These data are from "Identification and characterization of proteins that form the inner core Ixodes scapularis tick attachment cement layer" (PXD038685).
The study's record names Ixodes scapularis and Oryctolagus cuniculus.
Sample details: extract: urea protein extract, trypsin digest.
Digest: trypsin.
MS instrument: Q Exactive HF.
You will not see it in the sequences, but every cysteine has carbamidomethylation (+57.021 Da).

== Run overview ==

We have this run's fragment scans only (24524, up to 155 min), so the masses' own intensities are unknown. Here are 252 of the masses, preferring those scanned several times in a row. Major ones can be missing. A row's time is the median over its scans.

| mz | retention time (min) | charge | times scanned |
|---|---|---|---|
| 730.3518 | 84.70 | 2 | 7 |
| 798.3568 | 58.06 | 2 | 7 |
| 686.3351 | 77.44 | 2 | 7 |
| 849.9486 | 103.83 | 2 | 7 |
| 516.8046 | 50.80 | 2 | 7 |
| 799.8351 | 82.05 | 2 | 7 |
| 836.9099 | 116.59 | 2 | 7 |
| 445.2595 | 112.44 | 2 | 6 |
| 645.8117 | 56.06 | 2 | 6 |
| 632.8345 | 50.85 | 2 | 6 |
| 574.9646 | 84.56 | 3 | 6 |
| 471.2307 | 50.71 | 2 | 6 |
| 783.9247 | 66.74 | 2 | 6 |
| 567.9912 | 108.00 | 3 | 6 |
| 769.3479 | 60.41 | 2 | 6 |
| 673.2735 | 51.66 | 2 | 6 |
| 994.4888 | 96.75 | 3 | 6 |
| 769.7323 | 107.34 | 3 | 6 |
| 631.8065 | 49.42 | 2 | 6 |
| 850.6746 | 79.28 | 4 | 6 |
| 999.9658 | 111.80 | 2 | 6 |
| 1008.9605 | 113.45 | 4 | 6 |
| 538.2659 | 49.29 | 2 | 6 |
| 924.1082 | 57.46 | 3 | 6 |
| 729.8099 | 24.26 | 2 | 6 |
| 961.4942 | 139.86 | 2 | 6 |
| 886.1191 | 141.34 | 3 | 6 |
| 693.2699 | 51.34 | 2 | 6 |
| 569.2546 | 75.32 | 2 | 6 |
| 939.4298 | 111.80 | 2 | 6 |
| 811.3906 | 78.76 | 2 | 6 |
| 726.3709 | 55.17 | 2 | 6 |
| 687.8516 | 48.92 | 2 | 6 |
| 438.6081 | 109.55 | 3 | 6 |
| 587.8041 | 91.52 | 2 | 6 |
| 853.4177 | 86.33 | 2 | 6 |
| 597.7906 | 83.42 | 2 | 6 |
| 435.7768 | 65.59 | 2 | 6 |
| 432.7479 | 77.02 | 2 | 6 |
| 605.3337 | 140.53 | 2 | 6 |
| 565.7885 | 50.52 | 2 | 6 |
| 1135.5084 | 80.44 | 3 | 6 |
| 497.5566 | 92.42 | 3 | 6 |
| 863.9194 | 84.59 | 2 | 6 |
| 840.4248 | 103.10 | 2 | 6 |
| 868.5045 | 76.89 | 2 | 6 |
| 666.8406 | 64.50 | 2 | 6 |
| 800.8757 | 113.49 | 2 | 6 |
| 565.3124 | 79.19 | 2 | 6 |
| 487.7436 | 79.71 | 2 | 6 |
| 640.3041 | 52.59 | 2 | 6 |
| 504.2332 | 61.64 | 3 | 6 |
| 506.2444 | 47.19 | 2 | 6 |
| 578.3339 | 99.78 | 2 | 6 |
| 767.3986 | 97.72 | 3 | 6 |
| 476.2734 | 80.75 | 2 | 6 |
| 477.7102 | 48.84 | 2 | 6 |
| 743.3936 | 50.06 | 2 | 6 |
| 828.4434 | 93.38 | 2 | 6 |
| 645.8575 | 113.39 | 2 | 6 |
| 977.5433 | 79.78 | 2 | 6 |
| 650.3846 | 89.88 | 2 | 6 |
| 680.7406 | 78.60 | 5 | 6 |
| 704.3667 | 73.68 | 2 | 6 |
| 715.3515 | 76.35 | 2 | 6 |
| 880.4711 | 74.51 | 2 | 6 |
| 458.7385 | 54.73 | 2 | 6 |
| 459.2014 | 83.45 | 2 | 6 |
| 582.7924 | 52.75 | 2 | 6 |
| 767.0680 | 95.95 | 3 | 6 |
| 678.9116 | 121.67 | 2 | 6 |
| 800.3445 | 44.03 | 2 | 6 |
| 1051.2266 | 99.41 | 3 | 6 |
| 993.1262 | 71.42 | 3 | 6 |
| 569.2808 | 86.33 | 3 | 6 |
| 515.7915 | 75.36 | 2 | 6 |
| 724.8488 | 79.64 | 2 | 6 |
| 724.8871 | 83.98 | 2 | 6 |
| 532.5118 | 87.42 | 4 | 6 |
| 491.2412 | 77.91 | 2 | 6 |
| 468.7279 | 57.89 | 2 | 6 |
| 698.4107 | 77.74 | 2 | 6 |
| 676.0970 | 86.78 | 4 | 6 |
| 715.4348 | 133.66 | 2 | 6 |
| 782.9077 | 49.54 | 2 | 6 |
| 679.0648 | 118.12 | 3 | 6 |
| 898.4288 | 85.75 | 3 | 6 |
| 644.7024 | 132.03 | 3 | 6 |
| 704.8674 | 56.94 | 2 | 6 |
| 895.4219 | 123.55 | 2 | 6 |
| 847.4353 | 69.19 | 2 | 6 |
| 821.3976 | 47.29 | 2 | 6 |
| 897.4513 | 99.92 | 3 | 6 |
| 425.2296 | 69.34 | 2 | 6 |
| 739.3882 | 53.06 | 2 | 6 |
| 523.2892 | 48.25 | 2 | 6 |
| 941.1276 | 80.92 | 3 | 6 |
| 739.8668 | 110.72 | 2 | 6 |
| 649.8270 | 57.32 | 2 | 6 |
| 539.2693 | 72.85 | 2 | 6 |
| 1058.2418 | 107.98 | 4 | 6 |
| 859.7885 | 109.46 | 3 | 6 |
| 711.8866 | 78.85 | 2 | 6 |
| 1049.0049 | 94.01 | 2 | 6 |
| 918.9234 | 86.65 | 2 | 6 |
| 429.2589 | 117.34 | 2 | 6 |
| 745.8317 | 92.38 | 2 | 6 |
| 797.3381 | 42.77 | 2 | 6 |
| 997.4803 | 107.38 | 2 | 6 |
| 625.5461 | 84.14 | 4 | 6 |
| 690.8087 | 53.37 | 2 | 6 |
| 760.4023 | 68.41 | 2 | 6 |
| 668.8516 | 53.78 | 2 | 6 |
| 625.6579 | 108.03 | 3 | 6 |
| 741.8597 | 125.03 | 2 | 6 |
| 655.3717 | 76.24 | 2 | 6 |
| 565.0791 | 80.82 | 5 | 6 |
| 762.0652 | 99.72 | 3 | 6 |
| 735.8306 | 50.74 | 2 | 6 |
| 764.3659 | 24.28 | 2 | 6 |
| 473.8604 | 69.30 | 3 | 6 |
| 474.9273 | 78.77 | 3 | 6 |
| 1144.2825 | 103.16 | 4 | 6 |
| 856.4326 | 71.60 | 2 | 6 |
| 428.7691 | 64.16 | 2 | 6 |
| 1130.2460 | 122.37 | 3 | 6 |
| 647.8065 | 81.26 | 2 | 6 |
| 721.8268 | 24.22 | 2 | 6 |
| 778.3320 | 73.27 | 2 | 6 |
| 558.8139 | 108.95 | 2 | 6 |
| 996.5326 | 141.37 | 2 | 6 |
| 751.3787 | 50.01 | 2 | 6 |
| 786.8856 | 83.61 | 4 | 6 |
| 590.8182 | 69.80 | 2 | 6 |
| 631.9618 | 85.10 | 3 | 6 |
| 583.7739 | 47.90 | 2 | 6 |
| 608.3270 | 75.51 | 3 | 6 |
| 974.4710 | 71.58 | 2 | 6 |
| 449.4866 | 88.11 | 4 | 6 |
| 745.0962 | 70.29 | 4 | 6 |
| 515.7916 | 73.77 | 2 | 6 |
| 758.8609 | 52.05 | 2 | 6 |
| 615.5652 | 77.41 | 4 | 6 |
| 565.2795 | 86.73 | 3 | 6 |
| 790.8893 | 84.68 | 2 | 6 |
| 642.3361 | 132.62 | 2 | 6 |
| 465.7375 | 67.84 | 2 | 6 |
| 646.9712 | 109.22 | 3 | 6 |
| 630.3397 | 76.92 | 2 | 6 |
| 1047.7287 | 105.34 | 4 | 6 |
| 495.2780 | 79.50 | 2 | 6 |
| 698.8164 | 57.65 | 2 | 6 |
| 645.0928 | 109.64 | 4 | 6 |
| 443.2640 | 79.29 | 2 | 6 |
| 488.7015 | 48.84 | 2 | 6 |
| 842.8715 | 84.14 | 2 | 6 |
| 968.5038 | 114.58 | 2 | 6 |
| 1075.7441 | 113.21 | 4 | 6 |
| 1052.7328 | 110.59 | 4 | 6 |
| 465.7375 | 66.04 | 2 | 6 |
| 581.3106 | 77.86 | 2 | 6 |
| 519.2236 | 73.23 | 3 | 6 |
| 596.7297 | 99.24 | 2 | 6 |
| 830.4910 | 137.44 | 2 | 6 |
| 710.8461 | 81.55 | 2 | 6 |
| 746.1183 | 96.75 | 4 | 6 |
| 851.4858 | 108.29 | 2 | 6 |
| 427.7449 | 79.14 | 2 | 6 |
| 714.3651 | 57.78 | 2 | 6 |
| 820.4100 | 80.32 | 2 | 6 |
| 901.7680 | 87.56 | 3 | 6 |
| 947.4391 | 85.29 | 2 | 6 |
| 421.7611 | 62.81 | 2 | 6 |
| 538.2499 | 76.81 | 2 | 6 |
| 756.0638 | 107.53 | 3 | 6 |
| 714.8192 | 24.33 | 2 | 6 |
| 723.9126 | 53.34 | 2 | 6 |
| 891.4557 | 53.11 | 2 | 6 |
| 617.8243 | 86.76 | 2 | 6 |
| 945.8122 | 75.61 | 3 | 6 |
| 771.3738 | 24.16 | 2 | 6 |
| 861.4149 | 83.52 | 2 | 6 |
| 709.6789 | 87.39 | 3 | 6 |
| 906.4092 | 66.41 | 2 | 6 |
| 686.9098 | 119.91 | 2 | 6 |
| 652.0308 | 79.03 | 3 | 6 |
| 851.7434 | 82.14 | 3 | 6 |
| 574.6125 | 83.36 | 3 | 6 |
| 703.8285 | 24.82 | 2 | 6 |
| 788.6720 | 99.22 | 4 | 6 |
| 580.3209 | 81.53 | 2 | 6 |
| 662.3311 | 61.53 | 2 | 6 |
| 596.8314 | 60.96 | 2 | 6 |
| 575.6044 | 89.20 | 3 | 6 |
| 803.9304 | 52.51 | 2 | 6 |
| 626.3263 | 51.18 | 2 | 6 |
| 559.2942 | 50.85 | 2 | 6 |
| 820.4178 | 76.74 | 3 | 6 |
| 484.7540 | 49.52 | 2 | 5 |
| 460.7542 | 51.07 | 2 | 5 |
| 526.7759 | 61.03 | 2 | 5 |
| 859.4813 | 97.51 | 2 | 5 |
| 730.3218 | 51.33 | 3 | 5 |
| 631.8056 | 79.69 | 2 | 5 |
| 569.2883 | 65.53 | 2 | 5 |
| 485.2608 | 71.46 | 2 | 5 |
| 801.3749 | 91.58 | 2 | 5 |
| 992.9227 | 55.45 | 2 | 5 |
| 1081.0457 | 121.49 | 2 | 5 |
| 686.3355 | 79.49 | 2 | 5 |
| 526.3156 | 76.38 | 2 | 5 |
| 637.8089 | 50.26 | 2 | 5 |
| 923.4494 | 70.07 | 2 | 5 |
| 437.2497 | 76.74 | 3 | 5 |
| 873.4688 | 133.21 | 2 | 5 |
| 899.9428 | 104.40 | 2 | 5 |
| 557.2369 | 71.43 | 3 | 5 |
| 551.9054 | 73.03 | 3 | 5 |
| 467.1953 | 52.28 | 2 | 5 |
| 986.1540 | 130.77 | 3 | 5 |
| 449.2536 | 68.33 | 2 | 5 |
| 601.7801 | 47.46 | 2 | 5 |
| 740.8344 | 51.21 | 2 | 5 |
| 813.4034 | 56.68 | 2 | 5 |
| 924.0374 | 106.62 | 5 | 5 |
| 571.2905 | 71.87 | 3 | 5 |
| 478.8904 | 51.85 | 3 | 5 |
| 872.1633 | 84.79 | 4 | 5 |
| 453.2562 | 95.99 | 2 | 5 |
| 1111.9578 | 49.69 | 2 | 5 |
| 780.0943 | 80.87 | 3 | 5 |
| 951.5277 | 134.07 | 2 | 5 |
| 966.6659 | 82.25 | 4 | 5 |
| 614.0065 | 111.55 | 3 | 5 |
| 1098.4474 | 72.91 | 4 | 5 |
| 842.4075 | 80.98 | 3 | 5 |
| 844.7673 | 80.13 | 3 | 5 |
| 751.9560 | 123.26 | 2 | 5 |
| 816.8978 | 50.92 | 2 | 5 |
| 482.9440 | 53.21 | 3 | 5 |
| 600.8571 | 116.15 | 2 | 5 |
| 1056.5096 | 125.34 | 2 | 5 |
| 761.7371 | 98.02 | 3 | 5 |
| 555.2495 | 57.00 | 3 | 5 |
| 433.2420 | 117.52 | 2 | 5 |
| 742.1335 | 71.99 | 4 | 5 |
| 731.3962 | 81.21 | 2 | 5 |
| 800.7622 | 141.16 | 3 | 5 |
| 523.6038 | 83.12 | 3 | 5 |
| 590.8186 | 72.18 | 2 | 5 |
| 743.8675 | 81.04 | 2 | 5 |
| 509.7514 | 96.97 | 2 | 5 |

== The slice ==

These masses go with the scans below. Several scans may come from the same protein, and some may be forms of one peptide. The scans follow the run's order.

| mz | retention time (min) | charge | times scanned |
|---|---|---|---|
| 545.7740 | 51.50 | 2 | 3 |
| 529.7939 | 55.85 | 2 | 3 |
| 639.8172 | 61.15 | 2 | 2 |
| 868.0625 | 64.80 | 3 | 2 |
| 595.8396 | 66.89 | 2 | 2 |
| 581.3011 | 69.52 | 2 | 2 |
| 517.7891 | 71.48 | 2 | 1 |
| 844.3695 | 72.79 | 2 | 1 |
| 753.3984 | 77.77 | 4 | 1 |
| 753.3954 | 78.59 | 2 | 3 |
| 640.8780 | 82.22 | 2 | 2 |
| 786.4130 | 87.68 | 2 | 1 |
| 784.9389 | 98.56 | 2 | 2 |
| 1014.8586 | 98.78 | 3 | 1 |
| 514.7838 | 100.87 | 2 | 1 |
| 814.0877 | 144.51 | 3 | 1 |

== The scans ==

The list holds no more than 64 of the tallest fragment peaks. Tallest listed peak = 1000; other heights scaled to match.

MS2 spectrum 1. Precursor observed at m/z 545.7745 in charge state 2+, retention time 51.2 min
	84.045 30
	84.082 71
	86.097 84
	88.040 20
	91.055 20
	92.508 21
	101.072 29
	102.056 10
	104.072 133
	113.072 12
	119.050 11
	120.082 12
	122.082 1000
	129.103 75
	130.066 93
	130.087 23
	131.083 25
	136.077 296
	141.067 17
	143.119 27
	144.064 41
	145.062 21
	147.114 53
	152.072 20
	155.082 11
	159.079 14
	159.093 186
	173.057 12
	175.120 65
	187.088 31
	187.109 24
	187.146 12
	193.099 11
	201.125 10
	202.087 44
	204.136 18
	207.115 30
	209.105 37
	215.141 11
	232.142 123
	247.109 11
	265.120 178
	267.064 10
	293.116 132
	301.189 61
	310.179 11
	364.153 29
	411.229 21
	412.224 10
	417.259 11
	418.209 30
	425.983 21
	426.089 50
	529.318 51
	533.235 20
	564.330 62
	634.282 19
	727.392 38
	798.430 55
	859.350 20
Candidate: YEAYFNRK (99%)
Peak labels: {"84.05": "imm E-H2O", "84.08": "imm K-NH3", "102.06": "imm E", "120.08": "imm F", "129.10": "y1-H2O", "130.09": "y1-NH3", "136.08": "imm Y", "147.11": "y1", "265.12": "a2", "293.12": "b2", "364.15": "b3", "417.26": "y3", "564.33": "y4", "727.39": "y5", "798.43": "y6"}

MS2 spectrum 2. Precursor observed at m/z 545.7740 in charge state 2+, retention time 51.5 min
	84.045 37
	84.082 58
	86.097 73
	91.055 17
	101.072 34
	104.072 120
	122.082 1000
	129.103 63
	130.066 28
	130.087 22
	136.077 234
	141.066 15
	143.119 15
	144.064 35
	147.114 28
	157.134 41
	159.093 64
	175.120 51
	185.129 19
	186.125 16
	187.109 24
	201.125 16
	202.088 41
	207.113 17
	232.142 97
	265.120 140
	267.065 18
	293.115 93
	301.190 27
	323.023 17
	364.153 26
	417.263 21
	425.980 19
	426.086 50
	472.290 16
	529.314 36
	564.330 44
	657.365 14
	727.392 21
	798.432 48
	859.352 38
The same precursor as scan 1 and at about the same time. Recurring here: that scan's b2, b3, y1, y3, y4, y5 and y6.
Candidate: YEAYFNRK (99%)
Peak labels: {"84.05": "imm E-H2O", "84.08": "imm K-NH3", "129.10": "y1-H2O", "130.09": "y1-NH3", "136.08": "imm Y", "147.11": "y1", "265.12": "a2", "293.12": "b2", "364.15": "b3", "417.26": "y3", "564.33": "y4", "727.39": "y5", "798.43": "y6"}

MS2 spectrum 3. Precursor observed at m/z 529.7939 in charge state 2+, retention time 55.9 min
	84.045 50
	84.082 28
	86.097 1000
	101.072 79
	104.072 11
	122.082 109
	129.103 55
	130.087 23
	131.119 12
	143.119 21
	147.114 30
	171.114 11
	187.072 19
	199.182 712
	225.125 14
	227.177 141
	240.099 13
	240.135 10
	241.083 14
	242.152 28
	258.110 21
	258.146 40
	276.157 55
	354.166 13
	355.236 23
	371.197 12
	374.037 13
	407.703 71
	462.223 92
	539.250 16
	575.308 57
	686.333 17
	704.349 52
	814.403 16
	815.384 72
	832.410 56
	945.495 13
Candidate: IIQQTWNR (50%)
Peak labels: {"84.05": "imm Q-NH3", "86.10": "imm L/I", "101.07": "imm Q", "199.18": "a2", "227.18": "b2", "242.15": "internal IQ", "355.24": "b3", "407.70": "y6-H2O++", "704.35": "y5", "814.40": "y6-H2O", "815.38": "y6-NH3", "832.41": "y6", "945.50": "y7"}

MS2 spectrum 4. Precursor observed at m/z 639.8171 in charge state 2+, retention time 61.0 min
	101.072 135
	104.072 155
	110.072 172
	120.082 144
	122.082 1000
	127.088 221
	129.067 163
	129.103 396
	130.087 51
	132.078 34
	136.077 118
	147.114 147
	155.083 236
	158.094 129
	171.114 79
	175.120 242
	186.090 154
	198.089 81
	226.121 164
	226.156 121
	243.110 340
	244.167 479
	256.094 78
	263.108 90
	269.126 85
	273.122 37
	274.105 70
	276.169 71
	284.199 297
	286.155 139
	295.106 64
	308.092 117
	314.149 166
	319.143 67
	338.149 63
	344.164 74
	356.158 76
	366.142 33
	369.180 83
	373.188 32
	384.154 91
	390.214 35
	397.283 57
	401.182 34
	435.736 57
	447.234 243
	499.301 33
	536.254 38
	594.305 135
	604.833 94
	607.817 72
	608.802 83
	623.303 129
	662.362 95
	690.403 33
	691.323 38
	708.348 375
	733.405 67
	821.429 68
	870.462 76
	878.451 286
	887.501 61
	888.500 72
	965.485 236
Candidate: GANASGINFGNTR (99%)
Peak labels: {"101.07": "a2", "120.08": "imm F", "129.07": "b2", "158.09": "y1-NH3", "175.12": "y1", "243.11": "b3", "273.12": "internal NAS", "276.17": "y2", "286.16": "a4", "314.15": "b4", "319.14": "internal NFG", "373.19": "y3-NH3", "384.15": "b5-NH3", "390.21": "y3", "401.18": "b5", "447.23": "y4", "594.31": "y5", "691.32": "y6-NH3", "708.35": "y6", "821.43": "y7", "878.45": "y8", "965.49": "y9"}

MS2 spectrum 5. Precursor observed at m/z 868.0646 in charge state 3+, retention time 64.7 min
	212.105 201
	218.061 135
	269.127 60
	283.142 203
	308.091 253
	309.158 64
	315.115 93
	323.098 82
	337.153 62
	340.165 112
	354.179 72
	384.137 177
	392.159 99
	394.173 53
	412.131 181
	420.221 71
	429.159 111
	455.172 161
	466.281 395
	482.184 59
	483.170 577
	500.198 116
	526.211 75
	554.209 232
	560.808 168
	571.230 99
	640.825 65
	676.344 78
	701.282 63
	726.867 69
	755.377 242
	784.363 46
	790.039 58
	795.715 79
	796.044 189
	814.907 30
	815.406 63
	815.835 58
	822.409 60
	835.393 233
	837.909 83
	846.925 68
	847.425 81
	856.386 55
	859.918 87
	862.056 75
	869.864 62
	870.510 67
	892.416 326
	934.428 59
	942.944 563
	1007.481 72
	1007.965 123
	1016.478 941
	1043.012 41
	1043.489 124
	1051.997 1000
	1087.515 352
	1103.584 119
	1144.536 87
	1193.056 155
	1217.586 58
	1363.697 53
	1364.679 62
Candidate: CGPNAAFTNCGTACPAICGRPPPR (99%)
Peak labels: {"212.11": "internal PN", "218.06": "b2", "269.13": "internal GPN", "283.14": "internal PNA", "315.12": "b3", "340.17": "internal GPNA", "354.18": "internal PNAA", "412.13": "b4-NH3", "420.22": "y7++", "429.16": "b4", "466.28": "y4", "482.18": "b5-H2O", "483.17": "b5-NH3", "500.20": "b5", "554.21": "b6-NH3", "560.81": "y10++", "571.23": "b6", "640.83": "y11++", "676.34": "y12++", "701.28": "b7-NH3", "726.87": "y13++", "755.38": "y14++", "795.72": "y22+++", "796.04": "y22+++ isotope", "822.41": "y7-NH3", "835.39": "y15++", "862.06": "p-H2O+++", "892.42": "y16++", "934.43": "y17-NH3++", "942.94": "y17++", "1007.48": "y18-H2O++", "1007.97": "y18-NH3++", "1016.48": "y18++", "1043.49": "y19-NH3++", "1052.00": "y19++", "1087.52": "y20++", "1103.58": "y10-NH3", "1144.54": "y21++", "1193.06": "y22++"}

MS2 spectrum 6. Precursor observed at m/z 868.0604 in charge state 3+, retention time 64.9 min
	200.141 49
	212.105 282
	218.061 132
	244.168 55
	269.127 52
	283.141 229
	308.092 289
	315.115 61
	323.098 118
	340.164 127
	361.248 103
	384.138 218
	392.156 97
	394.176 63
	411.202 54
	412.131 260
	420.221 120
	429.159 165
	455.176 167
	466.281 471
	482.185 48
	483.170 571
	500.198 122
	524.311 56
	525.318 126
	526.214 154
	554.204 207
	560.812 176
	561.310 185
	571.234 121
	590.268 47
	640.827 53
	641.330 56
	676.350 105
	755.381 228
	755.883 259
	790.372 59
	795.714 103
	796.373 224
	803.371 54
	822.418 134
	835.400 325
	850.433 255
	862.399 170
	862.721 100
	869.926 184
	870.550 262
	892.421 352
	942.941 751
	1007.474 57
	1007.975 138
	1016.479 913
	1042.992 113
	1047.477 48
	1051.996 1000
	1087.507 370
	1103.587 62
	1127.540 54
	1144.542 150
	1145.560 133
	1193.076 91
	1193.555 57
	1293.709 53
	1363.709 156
The same precursor as scan 5 and at about the same time. Shared peaks include scan 5's y16++, y17++, y18++, y19++, y20++, y21++, y22++ and y22+++.
Candidate: CGPNAAFTNCGTACPAICGRPPPR (99%)
Peak labels: {"212.11": "internal PN", "218.06": "b2", "269.13": "internal GPN", "283.14": "internal PNA", "315.12": "b3", "340.16": "internal GPNA", "412.13": "b4-NH3", "420.22": "y7++", "429.16": "b4", "466.28": "y4", "482.19": "b5-H2O", "483.17": "b5-NH3", "500.20": "b5", "554.20": "b6-NH3", "560.81": "y10++", "561.31": "y10++ isotope", "571.23": "b6", "640.83": "y11++", "641.33": "y11++ isotope", "676.35": "y12++", "755.38": "y14++", "755.88": "y14++ isotope", "795.71": "y22+++", "822.42": "y7-NH3", "835.40": "y15++", "892.42": "y16++", "942.94": "y17++", "1007.47": "y18-H2O++", "1007.98": "y18-NH3++", "1016.48": "y18++", "1042.99": "y19-H2O++", "1052.00": "y19++", "1087.51": "y20++", "1103.59": "y10-NH3", "1144.54": "y21++", "1193.08": "y22++"}

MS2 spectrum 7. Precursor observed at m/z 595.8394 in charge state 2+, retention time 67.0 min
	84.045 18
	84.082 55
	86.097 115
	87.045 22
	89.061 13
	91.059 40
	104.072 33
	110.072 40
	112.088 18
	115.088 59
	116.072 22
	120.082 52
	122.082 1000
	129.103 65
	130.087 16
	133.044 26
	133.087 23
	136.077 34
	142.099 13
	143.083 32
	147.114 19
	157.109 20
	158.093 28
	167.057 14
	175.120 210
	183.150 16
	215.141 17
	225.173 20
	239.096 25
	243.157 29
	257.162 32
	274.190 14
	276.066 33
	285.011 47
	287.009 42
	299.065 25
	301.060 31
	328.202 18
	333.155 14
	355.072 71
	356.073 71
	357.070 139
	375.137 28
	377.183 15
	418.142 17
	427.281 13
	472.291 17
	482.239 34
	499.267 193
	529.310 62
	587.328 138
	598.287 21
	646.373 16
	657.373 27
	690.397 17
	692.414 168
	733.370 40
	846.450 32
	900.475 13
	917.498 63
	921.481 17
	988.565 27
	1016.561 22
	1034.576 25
Candidate: RLNDYALAVR (99%)
Peak labels: {"86.10": "imm L/I", "112.09": "imm R-NH3", "136.08": "imm Y", "157.11": "y1-H2O", "158.09": "y1-NH3", "175.12": "y1", "257.16": "y2-NH3", "274.19": "y2", "328.20": "y3-NH3", "482.24": "b4-NH3", "499.27": "b4", "587.33": "p-NH3++", "692.41": "y6", "733.37": "b6", "846.45": "b7", "900.48": "b8-NH3", "917.50": "b8", "921.48": "y8", "988.57": "a9", "1016.56": "b9", "1034.58": "y9"}

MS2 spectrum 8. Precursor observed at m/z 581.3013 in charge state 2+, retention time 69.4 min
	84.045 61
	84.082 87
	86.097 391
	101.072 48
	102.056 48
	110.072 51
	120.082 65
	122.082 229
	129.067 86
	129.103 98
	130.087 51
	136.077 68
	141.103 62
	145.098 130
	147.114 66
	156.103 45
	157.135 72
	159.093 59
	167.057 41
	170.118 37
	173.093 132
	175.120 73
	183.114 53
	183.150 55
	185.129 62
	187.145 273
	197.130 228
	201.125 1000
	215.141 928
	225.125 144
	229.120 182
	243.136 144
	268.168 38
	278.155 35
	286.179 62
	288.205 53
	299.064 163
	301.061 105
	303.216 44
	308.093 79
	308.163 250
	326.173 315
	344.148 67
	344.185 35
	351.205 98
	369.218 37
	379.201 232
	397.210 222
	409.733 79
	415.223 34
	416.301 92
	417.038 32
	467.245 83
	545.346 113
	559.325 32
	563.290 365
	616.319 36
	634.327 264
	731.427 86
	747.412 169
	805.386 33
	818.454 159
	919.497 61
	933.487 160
Candidate: DIDSWEIRK (99%)
Peak labels: {"84.05": "imm E-H2O", "84.08": "imm K-NH3", "86.10": "imm L/I", "102.06": "imm E", "129.10": "y1-H2O", "130.09": "y1-NH3", "147.11": "y1", "159.09": "imm W", "201.13": "a2", "229.12": "b2", "303.22": "y2", "344.15": "b3", "409.73": "y6++", "416.30": "y3", "467.25": "y7++", "545.35": "y4", "731.43": "y5", "818.45": "y6", "933.49": "y7"}
Likely co-fragmented peptide: EITALAPSTMK, charge 2, m/z 581.32; its peaks: b2 243.14, y2 278.16, b3 344.19, y3 379.20, b4 415.22, y5 563.29, y6 634.33, y7 747.41, y9 919.50

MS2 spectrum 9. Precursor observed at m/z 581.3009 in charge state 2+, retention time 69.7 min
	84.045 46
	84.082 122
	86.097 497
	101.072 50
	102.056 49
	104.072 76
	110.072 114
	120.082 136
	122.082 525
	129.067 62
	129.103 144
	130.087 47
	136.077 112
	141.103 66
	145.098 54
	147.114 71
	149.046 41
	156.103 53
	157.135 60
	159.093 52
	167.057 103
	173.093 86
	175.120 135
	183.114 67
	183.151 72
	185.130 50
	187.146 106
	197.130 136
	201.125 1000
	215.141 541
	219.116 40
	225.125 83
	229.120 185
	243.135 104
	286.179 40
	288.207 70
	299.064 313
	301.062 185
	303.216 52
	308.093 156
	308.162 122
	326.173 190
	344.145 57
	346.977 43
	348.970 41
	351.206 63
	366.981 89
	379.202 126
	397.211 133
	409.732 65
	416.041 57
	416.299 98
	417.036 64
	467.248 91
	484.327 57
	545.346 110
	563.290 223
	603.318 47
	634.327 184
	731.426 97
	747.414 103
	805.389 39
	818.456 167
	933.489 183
The same precursor as scan 8 and at about the same time. Recurring here: that scan's y2, y3, y4, y5, y6, y6++, y7 and y7++.
Candidate: DIDSWEIRK (99%)
Peak labels: {"84.05": "imm E-H2O", "84.08": "imm K-NH3", "86.10": "imm L/I", "102.06": "imm E", "129.10": "y1-H2O", "130.09": "y1-NH3", "147.11": "y1", "159.09": "imm W", "201.13": "a2", "229.12": "b2", "303.22": "y2", "344.15": "b3", "409.73": "y6++", "416.30": "y3", "467.25": "y7++", "545.35": "y4", "731.43": "y5", "818.46": "y6", "933.49": "y7"}
Likely co-fragmented peptide: EITALAPSTMK, charge 2, m/z 581.32; its peaks: b2 243.14, y3 379.20, y5 563.29, y6 634.33, y7 747.41

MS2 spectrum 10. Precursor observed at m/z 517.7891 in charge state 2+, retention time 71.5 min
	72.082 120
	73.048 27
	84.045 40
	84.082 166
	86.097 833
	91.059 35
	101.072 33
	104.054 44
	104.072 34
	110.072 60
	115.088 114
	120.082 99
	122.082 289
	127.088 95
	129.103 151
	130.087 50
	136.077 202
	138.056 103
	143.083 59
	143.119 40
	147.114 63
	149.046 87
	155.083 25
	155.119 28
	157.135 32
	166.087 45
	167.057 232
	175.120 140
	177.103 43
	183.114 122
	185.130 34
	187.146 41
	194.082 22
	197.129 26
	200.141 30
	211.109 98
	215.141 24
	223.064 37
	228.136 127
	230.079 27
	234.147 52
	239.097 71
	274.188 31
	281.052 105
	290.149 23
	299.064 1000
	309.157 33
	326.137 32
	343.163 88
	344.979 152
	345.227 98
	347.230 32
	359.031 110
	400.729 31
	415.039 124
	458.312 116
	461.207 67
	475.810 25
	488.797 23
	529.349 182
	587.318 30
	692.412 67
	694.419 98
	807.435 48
Relative to scan 7, this peptide measures about 156.10 Da lighter. Recurring here: that scan's y1, y2 and y6. Moved by the same mass: scan 7's b4 to 343.16 (b3 here).
Candidate: LNDYALAVR (99%)
Peak labels: {"72.08": "imm V", "86.10": "imm L/I", "136.08": "imm Y", "175.12": "y1", "200.14": "a2", "211.11": "b2-NH3", "228.14": "b2", "274.19": "y2", "326.14": "b3-NH3", "343.16": "b3", "345.23": "y3", "458.31": "y4", "529.35": "y5", "692.41": "y6", "807.44": "y7"}

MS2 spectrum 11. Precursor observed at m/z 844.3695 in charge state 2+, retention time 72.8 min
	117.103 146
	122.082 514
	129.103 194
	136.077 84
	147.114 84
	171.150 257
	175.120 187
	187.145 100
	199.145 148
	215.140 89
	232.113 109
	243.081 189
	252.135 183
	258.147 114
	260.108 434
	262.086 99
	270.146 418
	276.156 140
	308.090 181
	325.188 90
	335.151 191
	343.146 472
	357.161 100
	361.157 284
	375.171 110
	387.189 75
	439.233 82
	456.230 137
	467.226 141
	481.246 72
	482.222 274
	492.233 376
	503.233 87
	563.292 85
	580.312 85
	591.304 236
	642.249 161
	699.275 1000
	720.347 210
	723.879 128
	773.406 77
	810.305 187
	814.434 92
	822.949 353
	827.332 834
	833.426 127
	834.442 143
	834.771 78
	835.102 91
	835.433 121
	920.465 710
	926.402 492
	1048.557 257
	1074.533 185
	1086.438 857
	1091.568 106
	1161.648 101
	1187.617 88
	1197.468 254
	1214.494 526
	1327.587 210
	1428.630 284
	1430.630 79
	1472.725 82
Candidate: VCTLQCVQGCFCR (99%)
Peak labels: {"175.12": "y1", "187.15": "internal TL-CO", "215.14": "internal TL", "232.11": "a2", "260.11": "b2", "262.09": "internal CT", "335.15": "y2", "343.15": "b3-H2O", "357.16": "internal CTL-H2O", "361.16": "b3", "375.17": "internal CTL", "456.23": "b4-H2O", "482.22": "y3", "503.23": "internal CTLQ", "642.25": "y4", "699.28": "y5", "810.31": "y6-NH3", "827.33": "y6", "926.40": "y7", "1086.44": "y8", "1197.47": "y9-NH3", "1214.49": "y9", "1327.59": "y10", "1428.63": "y11"}

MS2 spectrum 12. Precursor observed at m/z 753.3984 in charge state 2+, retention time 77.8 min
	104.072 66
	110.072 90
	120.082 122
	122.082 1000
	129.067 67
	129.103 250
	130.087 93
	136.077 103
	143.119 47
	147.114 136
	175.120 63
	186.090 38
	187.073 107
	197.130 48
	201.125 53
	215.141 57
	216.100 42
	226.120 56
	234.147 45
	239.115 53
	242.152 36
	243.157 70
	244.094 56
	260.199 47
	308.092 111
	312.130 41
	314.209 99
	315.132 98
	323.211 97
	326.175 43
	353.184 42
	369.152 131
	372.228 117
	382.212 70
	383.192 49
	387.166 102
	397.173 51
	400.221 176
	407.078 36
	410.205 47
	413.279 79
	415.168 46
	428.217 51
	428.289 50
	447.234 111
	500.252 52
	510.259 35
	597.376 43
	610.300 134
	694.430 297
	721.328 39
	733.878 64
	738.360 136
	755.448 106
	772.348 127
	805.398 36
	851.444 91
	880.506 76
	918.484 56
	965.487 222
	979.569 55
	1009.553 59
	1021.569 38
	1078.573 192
Candidate: AGEGIINLQYGTNR (90%)
Peak labels: {"129.07": "b2", "136.08": "imm Y", "175.12": "y1", "244.09": "internal GEG", "315.13": "b4", "400.22": "a5", "410.21": "b5-H2O", "428.22": "b5", "447.23": "y4", "610.30": "y5", "721.33": "y6-NH3", "738.36": "y6", "851.44": "y7", "965.49": "y8", "1078.57": "y9"}

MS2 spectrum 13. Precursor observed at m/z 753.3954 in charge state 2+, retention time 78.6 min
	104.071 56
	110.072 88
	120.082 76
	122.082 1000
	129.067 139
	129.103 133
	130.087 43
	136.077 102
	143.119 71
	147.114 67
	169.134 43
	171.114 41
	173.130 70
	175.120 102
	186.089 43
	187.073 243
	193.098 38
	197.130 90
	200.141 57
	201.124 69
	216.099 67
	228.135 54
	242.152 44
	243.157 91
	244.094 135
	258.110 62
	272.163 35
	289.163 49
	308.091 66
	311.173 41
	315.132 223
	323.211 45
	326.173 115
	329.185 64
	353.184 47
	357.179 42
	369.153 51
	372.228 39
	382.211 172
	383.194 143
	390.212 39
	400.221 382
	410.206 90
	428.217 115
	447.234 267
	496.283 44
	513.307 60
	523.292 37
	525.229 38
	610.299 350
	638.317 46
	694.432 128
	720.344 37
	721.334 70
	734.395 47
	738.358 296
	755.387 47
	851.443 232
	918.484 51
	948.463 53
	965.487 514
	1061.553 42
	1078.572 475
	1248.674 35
Same precursor as scan 12. Shared peaks include scan 12's b5, y1, y4, y5, y6, y7, y8 and y9.
Candidate: AGEGIINLQYGTNR (99%)
Peak labels: {"129.07": "b2", "136.08": "imm Y", "143.12": "internal GI-CO", "171.11": "internal GI", "175.12": "y1", "187.07": "internal GE", "200.14": "internal IN-CO", "216.10": "internal TN", "228.14": "internal IN", "242.15": "internal LQ", "244.09": "internal GEG", "258.11": "b3", "289.16": "y2", "315.13": "b4", "357.18": "internal GEGI", "390.21": "y3", "400.22": "a5", "410.21": "b5-H2O", "428.22": "b5", "447.23": "y4", "523.29": "b6-H2O", "610.30": "y5", "638.32": "b7-NH3", "720.34": "y6-H2O", "721.33": "y6-NH3", "738.36": "y6", "851.44": "y7", "948.46": "y8-NH3", "965.49": "y8", "1061.55": "y9-NH3", "1078.57": "y9", "1248.67": "y11"}

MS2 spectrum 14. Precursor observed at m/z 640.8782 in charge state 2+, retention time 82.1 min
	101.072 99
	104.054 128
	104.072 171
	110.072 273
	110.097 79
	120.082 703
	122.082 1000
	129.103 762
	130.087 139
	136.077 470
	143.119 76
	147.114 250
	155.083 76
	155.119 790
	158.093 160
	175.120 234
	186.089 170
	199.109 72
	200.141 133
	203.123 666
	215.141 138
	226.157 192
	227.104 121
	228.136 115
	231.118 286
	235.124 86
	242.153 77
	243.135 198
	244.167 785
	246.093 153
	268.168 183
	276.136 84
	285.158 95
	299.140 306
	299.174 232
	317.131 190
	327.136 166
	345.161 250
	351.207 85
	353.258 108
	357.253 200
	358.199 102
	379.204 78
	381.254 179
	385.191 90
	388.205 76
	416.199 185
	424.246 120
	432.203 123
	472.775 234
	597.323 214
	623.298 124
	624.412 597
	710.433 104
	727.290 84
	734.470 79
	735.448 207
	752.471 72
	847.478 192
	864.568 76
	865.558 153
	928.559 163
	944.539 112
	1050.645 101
Candidate: VMNALQPGIIPK (99%)
Peak labels: {"101.07": "imm Q", "104.05": "imm M", "129.10": "y1-H2O", "130.09": "y1-NH3", "147.11": "y1", "203.12": "a2", "226.16": "y2-H2O", "231.12": "b2", "244.17": "y2", "268.17": "internal PGI", "299.17": "internal NAL", "317.13": "internal MNA", "345.16": "b3", "357.25": "y3", "381.25": "internal PGII", "388.21": "a4", "416.20": "b4", "624.41": "y6", "735.45": "y7-NH3", "752.47": "y7", "865.56": "y8", "1050.65": "y10"}

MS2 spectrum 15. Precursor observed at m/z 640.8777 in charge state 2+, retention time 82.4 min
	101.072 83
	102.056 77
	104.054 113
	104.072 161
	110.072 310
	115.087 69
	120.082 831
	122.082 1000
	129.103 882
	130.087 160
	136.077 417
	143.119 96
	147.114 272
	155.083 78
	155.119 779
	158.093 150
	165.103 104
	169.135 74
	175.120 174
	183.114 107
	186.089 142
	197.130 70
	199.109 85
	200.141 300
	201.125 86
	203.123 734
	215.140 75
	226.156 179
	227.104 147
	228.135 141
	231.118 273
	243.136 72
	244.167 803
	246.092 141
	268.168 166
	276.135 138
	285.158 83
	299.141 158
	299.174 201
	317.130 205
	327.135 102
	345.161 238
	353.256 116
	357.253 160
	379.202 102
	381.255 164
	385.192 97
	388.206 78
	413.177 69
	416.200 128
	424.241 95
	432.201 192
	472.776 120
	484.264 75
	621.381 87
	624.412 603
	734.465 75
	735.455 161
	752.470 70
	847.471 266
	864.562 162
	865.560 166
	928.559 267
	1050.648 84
The same precursor as scan 14 and at about the same time. Recurring here: scan 14's b4, y1, y2, y3, y6, y7, y8 and y10.
Candidate: VMNALQPGIIPK (99%)
Peak labels: {"101.07": "imm Q", "104.05": "imm M", "129.10": "y1-H2O", "130.09": "y1-NH3", "147.11": "y1", "203.12": "a2", "226.16": "y2-H2O", "231.12": "b2", "244.17": "y2", "268.17": "internal PGI", "299.17": "internal NAL", "317.13": "internal MNA", "345.16": "b3", "357.25": "y3", "381.26": "internal PGII", "388.21": "a4", "416.20": "b4", "624.41": "y6", "752.47": "y7", "865.56": "y8", "1050.65": "y10"}

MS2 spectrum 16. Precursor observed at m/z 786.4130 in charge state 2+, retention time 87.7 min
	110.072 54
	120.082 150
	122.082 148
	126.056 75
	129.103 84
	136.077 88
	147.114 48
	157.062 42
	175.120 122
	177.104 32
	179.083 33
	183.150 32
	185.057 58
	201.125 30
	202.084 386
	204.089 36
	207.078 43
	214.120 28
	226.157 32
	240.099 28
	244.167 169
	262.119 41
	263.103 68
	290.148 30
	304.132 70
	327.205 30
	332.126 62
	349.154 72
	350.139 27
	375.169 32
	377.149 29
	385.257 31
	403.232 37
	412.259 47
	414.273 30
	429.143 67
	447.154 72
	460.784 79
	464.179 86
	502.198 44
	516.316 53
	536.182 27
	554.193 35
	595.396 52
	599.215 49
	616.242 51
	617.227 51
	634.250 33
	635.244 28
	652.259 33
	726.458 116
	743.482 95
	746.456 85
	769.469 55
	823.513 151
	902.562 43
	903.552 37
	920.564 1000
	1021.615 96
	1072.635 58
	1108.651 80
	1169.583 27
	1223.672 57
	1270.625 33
Candidate: SNFDSTPPPILIDR (99%)
Peak labels: {"120.08": "imm F", "175.12": "y1", "185.06": "b2-NH3", "202.08": "b2", "262.12": "internal NF", "263.10": "internal FD", "290.15": "y2", "332.13": "b3-NH3", "349.15": "b3", "350.14": "internal FDS", "377.15": "internal NFD", "403.23": "y3", "412.26": "y7++", "447.15": "b4-NH3", "460.78": "y8++", "464.18": "b4", "516.32": "y4", "634.25": "b6-H2O", "635.24": "b6-NH3", "652.26": "b6", "726.46": "y6", "823.51": "y7", "902.56": "y8-H2O", "920.56": "y8", "1021.62": "y9", "1108.65": "y10", "1169.58": "b11", "1223.67": "y11"}

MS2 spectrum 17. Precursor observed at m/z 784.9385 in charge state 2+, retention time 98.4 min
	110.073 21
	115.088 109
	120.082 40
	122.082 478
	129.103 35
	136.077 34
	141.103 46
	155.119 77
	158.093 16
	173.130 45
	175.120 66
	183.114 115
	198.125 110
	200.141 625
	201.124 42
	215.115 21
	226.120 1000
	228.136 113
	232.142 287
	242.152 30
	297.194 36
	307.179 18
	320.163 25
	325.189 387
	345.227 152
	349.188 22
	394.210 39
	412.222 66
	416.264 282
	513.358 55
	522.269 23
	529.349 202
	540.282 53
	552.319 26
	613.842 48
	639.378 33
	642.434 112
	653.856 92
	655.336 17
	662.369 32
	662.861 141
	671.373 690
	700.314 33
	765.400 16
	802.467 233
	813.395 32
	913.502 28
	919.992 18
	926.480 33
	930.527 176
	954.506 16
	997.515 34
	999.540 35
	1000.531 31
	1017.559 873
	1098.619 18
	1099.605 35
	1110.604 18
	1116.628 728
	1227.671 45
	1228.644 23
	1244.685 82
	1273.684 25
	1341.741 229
Candidate: NIPQVSQCILALGR (99%)
Peak labels: {"158.09": "y1-NH3", "175.12": "y1", "198.13": "internal PQ-CO", "200.14": "a2", "215.12": "y2-NH3", "226.12": "internal PQ", "228.14": "b2", "232.14": "y2", "242.15": "internal ALG", "297.19": "a3", "307.18": "b3-H2O", "325.19": "b3", "345.23": "y3", "412.22": "internal PQVS", "416.26": "y4", "529.35": "y5", "540.28": "internal PQVSQ", "552.32": "b5", "613.84": "y11-H2O++", "642.43": "y6", "662.37": "y12-H2O++", "662.86": "y12-NH3++", "671.37": "y12++", "700.31": "internal PQVSQC", "802.47": "y7", "913.50": "y8-NH3", "930.53": "y8", "999.54": "y9-H2O", "1000.53": "y9-NH3", "1017.56": "y9", "1098.62": "y10-H2O", "1099.61": "y10-NH3", "1116.63": "y10", "1227.67": "y11-NH3", "1244.69": "y11", "1341.74": "y12"}

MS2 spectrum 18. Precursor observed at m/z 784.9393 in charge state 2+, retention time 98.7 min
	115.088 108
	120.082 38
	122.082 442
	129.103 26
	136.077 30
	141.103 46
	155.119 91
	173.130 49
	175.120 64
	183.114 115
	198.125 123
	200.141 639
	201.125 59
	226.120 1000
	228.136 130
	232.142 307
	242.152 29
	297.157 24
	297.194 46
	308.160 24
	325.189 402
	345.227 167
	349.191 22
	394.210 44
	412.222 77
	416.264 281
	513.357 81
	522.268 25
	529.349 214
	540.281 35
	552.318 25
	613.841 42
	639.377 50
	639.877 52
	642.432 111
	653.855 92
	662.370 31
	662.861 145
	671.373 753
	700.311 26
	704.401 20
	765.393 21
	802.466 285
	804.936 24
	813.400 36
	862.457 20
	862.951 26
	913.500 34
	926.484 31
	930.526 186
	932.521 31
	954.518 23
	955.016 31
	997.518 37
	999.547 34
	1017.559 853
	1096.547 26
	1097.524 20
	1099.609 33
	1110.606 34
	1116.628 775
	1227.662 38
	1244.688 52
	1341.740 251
The same precursor as scan 17 and at about the same time. Shared peaks include scan 17's y6, y7, y8, y9, y10, y11, y12 and y12++.
Candidate: NIPQVSQCILALGR (99%)
Peak labels: {"175.12": "y1", "198.13": "internal PQ-CO", "200.14": "a2", "226.12": "internal PQ", "228.14": "b2", "232.14": "y2", "242.15": "internal ALG", "297.19": "a3", "308.16": "b3-NH3", "325.19": "b3", "345.23": "y3", "412.22": "internal PQVS", "416.26": "y4", "529.35": "y5", "540.28": "internal PQVSQ", "552.32": "b5", "613.84": "y11-H2O++", "642.43": "y6", "662.37": "y12-H2O++", "662.86": "y12-NH3++", "671.37": "y12++", "700.31": "internal PQVSQC", "802.47": "y7", "913.50": "y8-NH3", "930.53": "y8", "999.55": "y9-H2O", "1017.56": "y9", "1099.61": "y10-NH3", "1116.63": "y10", "1227.66": "y11-NH3", "1244.69": "y11", "1341.74": "y12"}

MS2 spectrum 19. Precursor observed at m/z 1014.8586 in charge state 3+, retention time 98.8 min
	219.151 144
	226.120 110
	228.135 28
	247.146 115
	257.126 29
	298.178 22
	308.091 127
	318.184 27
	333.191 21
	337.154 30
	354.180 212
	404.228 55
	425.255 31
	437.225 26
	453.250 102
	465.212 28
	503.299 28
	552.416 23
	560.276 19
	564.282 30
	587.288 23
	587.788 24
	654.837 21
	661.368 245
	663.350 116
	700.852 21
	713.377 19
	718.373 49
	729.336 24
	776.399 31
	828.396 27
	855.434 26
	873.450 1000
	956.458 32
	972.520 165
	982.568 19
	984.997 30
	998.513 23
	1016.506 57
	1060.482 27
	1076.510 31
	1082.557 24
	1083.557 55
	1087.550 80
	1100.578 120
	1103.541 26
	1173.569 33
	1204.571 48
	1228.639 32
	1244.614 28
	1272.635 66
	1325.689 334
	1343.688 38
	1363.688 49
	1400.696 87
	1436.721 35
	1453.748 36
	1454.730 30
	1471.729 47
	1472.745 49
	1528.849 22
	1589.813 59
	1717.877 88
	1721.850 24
Candidate: no peptide assigned

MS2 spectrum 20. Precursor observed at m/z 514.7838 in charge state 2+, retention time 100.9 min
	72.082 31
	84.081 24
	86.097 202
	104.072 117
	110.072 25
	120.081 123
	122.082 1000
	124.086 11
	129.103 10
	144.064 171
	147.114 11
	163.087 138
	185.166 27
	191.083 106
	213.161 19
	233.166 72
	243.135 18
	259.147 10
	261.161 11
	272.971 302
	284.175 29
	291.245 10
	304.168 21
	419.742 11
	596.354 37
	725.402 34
Candidate: [Carbamyl]-FLEAIQHK (75%)
Peak labels: {"84.08": "imm K-NH3", "86.10": "imm L/I", "110.07": "imm H", "120.08": "imm F", "129.10": "y1-H2O", "147.11": "y1", "163.09": "a1", "191.08": "b1", "284.18": "y2", "304.17": "b2", "419.74": "y7++", "596.35": "y5", "725.40": "y6"}

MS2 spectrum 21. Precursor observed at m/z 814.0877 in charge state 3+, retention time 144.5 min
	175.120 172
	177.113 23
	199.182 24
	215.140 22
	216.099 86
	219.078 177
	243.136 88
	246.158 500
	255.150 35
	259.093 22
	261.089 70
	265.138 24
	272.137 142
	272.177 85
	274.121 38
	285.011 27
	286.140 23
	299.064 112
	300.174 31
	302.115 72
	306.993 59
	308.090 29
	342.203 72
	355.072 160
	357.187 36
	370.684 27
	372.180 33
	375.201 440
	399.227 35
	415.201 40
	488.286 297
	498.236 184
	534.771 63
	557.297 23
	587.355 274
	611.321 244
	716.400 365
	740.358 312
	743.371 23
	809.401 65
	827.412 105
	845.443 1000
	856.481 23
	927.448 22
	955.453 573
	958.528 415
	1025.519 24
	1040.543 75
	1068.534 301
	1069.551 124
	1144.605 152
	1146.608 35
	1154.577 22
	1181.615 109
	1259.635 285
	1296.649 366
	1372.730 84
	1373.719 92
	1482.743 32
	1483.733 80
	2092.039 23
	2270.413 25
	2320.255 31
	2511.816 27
Candidate: RDPELESQILDWIEEVLEAR (99%)
Peak labels: {"175.12": "y1", "215.14": "internal EL-CO", "216.10": "internal SQ", "243.14": "internal EL", "246.16": "y2", "259.09": "internal EE", "272.14": "b2", "272.18": "internal WI-CO", "274.12": "internal DW-CO", "300.17": "internal WI", "302.12": "internal DW", "342.20": "internal ILD", "357.19": "y3-H2O", "370.68": "b6++", "372.18": "internal ELE", "375.20": "y3", "415.20": "internal LDW", "488.29": "y4", "498.24": "b4", "534.77": "b9++", "587.36": "y5", "611.32": "b5", "716.40": "y6", "740.36": "b6", "845.44": "y7", "927.45": "b15++", "955.45": "b8", "958.53": "y8", "1040.54": "a9", "1068.53": "b9", "1144.61": "y9", "1181.62": "b10", "1259.64": "y10", "1296.65": "b11", "1372.73": "y11", "1482.74": "b12"}

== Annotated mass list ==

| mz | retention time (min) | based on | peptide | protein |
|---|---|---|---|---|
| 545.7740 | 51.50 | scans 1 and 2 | YEAYFNRK | Cytochrome c oxidase subunit 5A, mitochondrial (B7Q1Q0) |
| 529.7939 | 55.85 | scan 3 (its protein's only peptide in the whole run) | IIQQTWNR (uncertain) | NPR3, if the peptide is right (rests on one peptide) |
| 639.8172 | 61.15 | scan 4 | GANASGINFGNTR | Putative muscle-specific protein 20 (A0A4D5RZD9) |
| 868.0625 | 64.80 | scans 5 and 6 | CGPNAAFTNCGTACPAICGRPPPR | Chymotrypsin-elastase inhibitor ixodidin, putative (B7Q1V6) |
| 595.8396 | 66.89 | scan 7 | RLNDYALAVR | Cytochrome c oxidase subunit 5A, mitochondrial (B7Q1Q0) |
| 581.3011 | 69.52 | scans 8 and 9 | DIDSWEIRK | Cytochrome c oxidase subunit 5A, mitochondrial (B7Q1Q0) |
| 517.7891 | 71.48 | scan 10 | LNDYALAVR | Cytochrome c oxidase subunit 5A, mitochondrial (B7Q1Q0) |
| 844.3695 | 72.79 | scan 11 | VCTLQCVQGCFCR | Chymotrypsin-elastase inhibitor ixodidin, putative (B7Q1V6) |
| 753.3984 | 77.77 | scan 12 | AGEGIINLQYGTNR | Putative muscle-specific protein 20 (A0A4D5RZD9) |
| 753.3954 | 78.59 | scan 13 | AGEGIINLQYGTNR | Putative muscle-specific protein 20 (A0A4D5RZD9) |
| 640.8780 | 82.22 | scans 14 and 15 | VMNALQPGIIPK | Putative muscle-specific protein 20 (A0A4D5RZD9) |
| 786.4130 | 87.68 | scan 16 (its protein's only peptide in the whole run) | SNFDSTPPPILIDR | Chloride channel, putative (B7P7U3) (rests on one peptide) |
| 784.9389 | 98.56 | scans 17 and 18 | NIPQVSQCILALGR | Putative muscle-specific protein 20 (A0A4D5RZD9) |
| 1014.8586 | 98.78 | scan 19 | unlabelled | - |
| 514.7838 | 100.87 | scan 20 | [Carbamyl]-FLEAIQHK (uncertain) | Cytochrome c oxidase subunit 5A, mitochondrial (B7Q1Q0), if the peptide is right |
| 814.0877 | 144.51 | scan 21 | RDPELESQILDWIEEVLEAR | Putative muscle-specific protein 20 (A0A4D5RZD9) |

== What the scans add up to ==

- Scans 1, 2, 7, 8, 9 and 10: 4 peptides of Cytochrome c oxidase subunit 5A, mitochondrial (8034582, B7Q1Q0). These scans cover residues 48-64 and 90-99 of its 153 residues. Scan 20 may belong here too.
- Scans 4, 12, 13, 14, 15, 17, 18 and 21: 5 peptides of Putative muscle-specific protein 20 (A0A4D5RZD9). These scans cover residues 98-117, 136-147, 189-202 and 234-260 of its 262 residues.
- Scans 5, 6 and 11: 2 peptides of Chymotrypsin-elastase inhibitor ixodidin, putative (IscW_ISCW024550, B7Q1V6). These scans cover residues 9-45 of its 66 residues.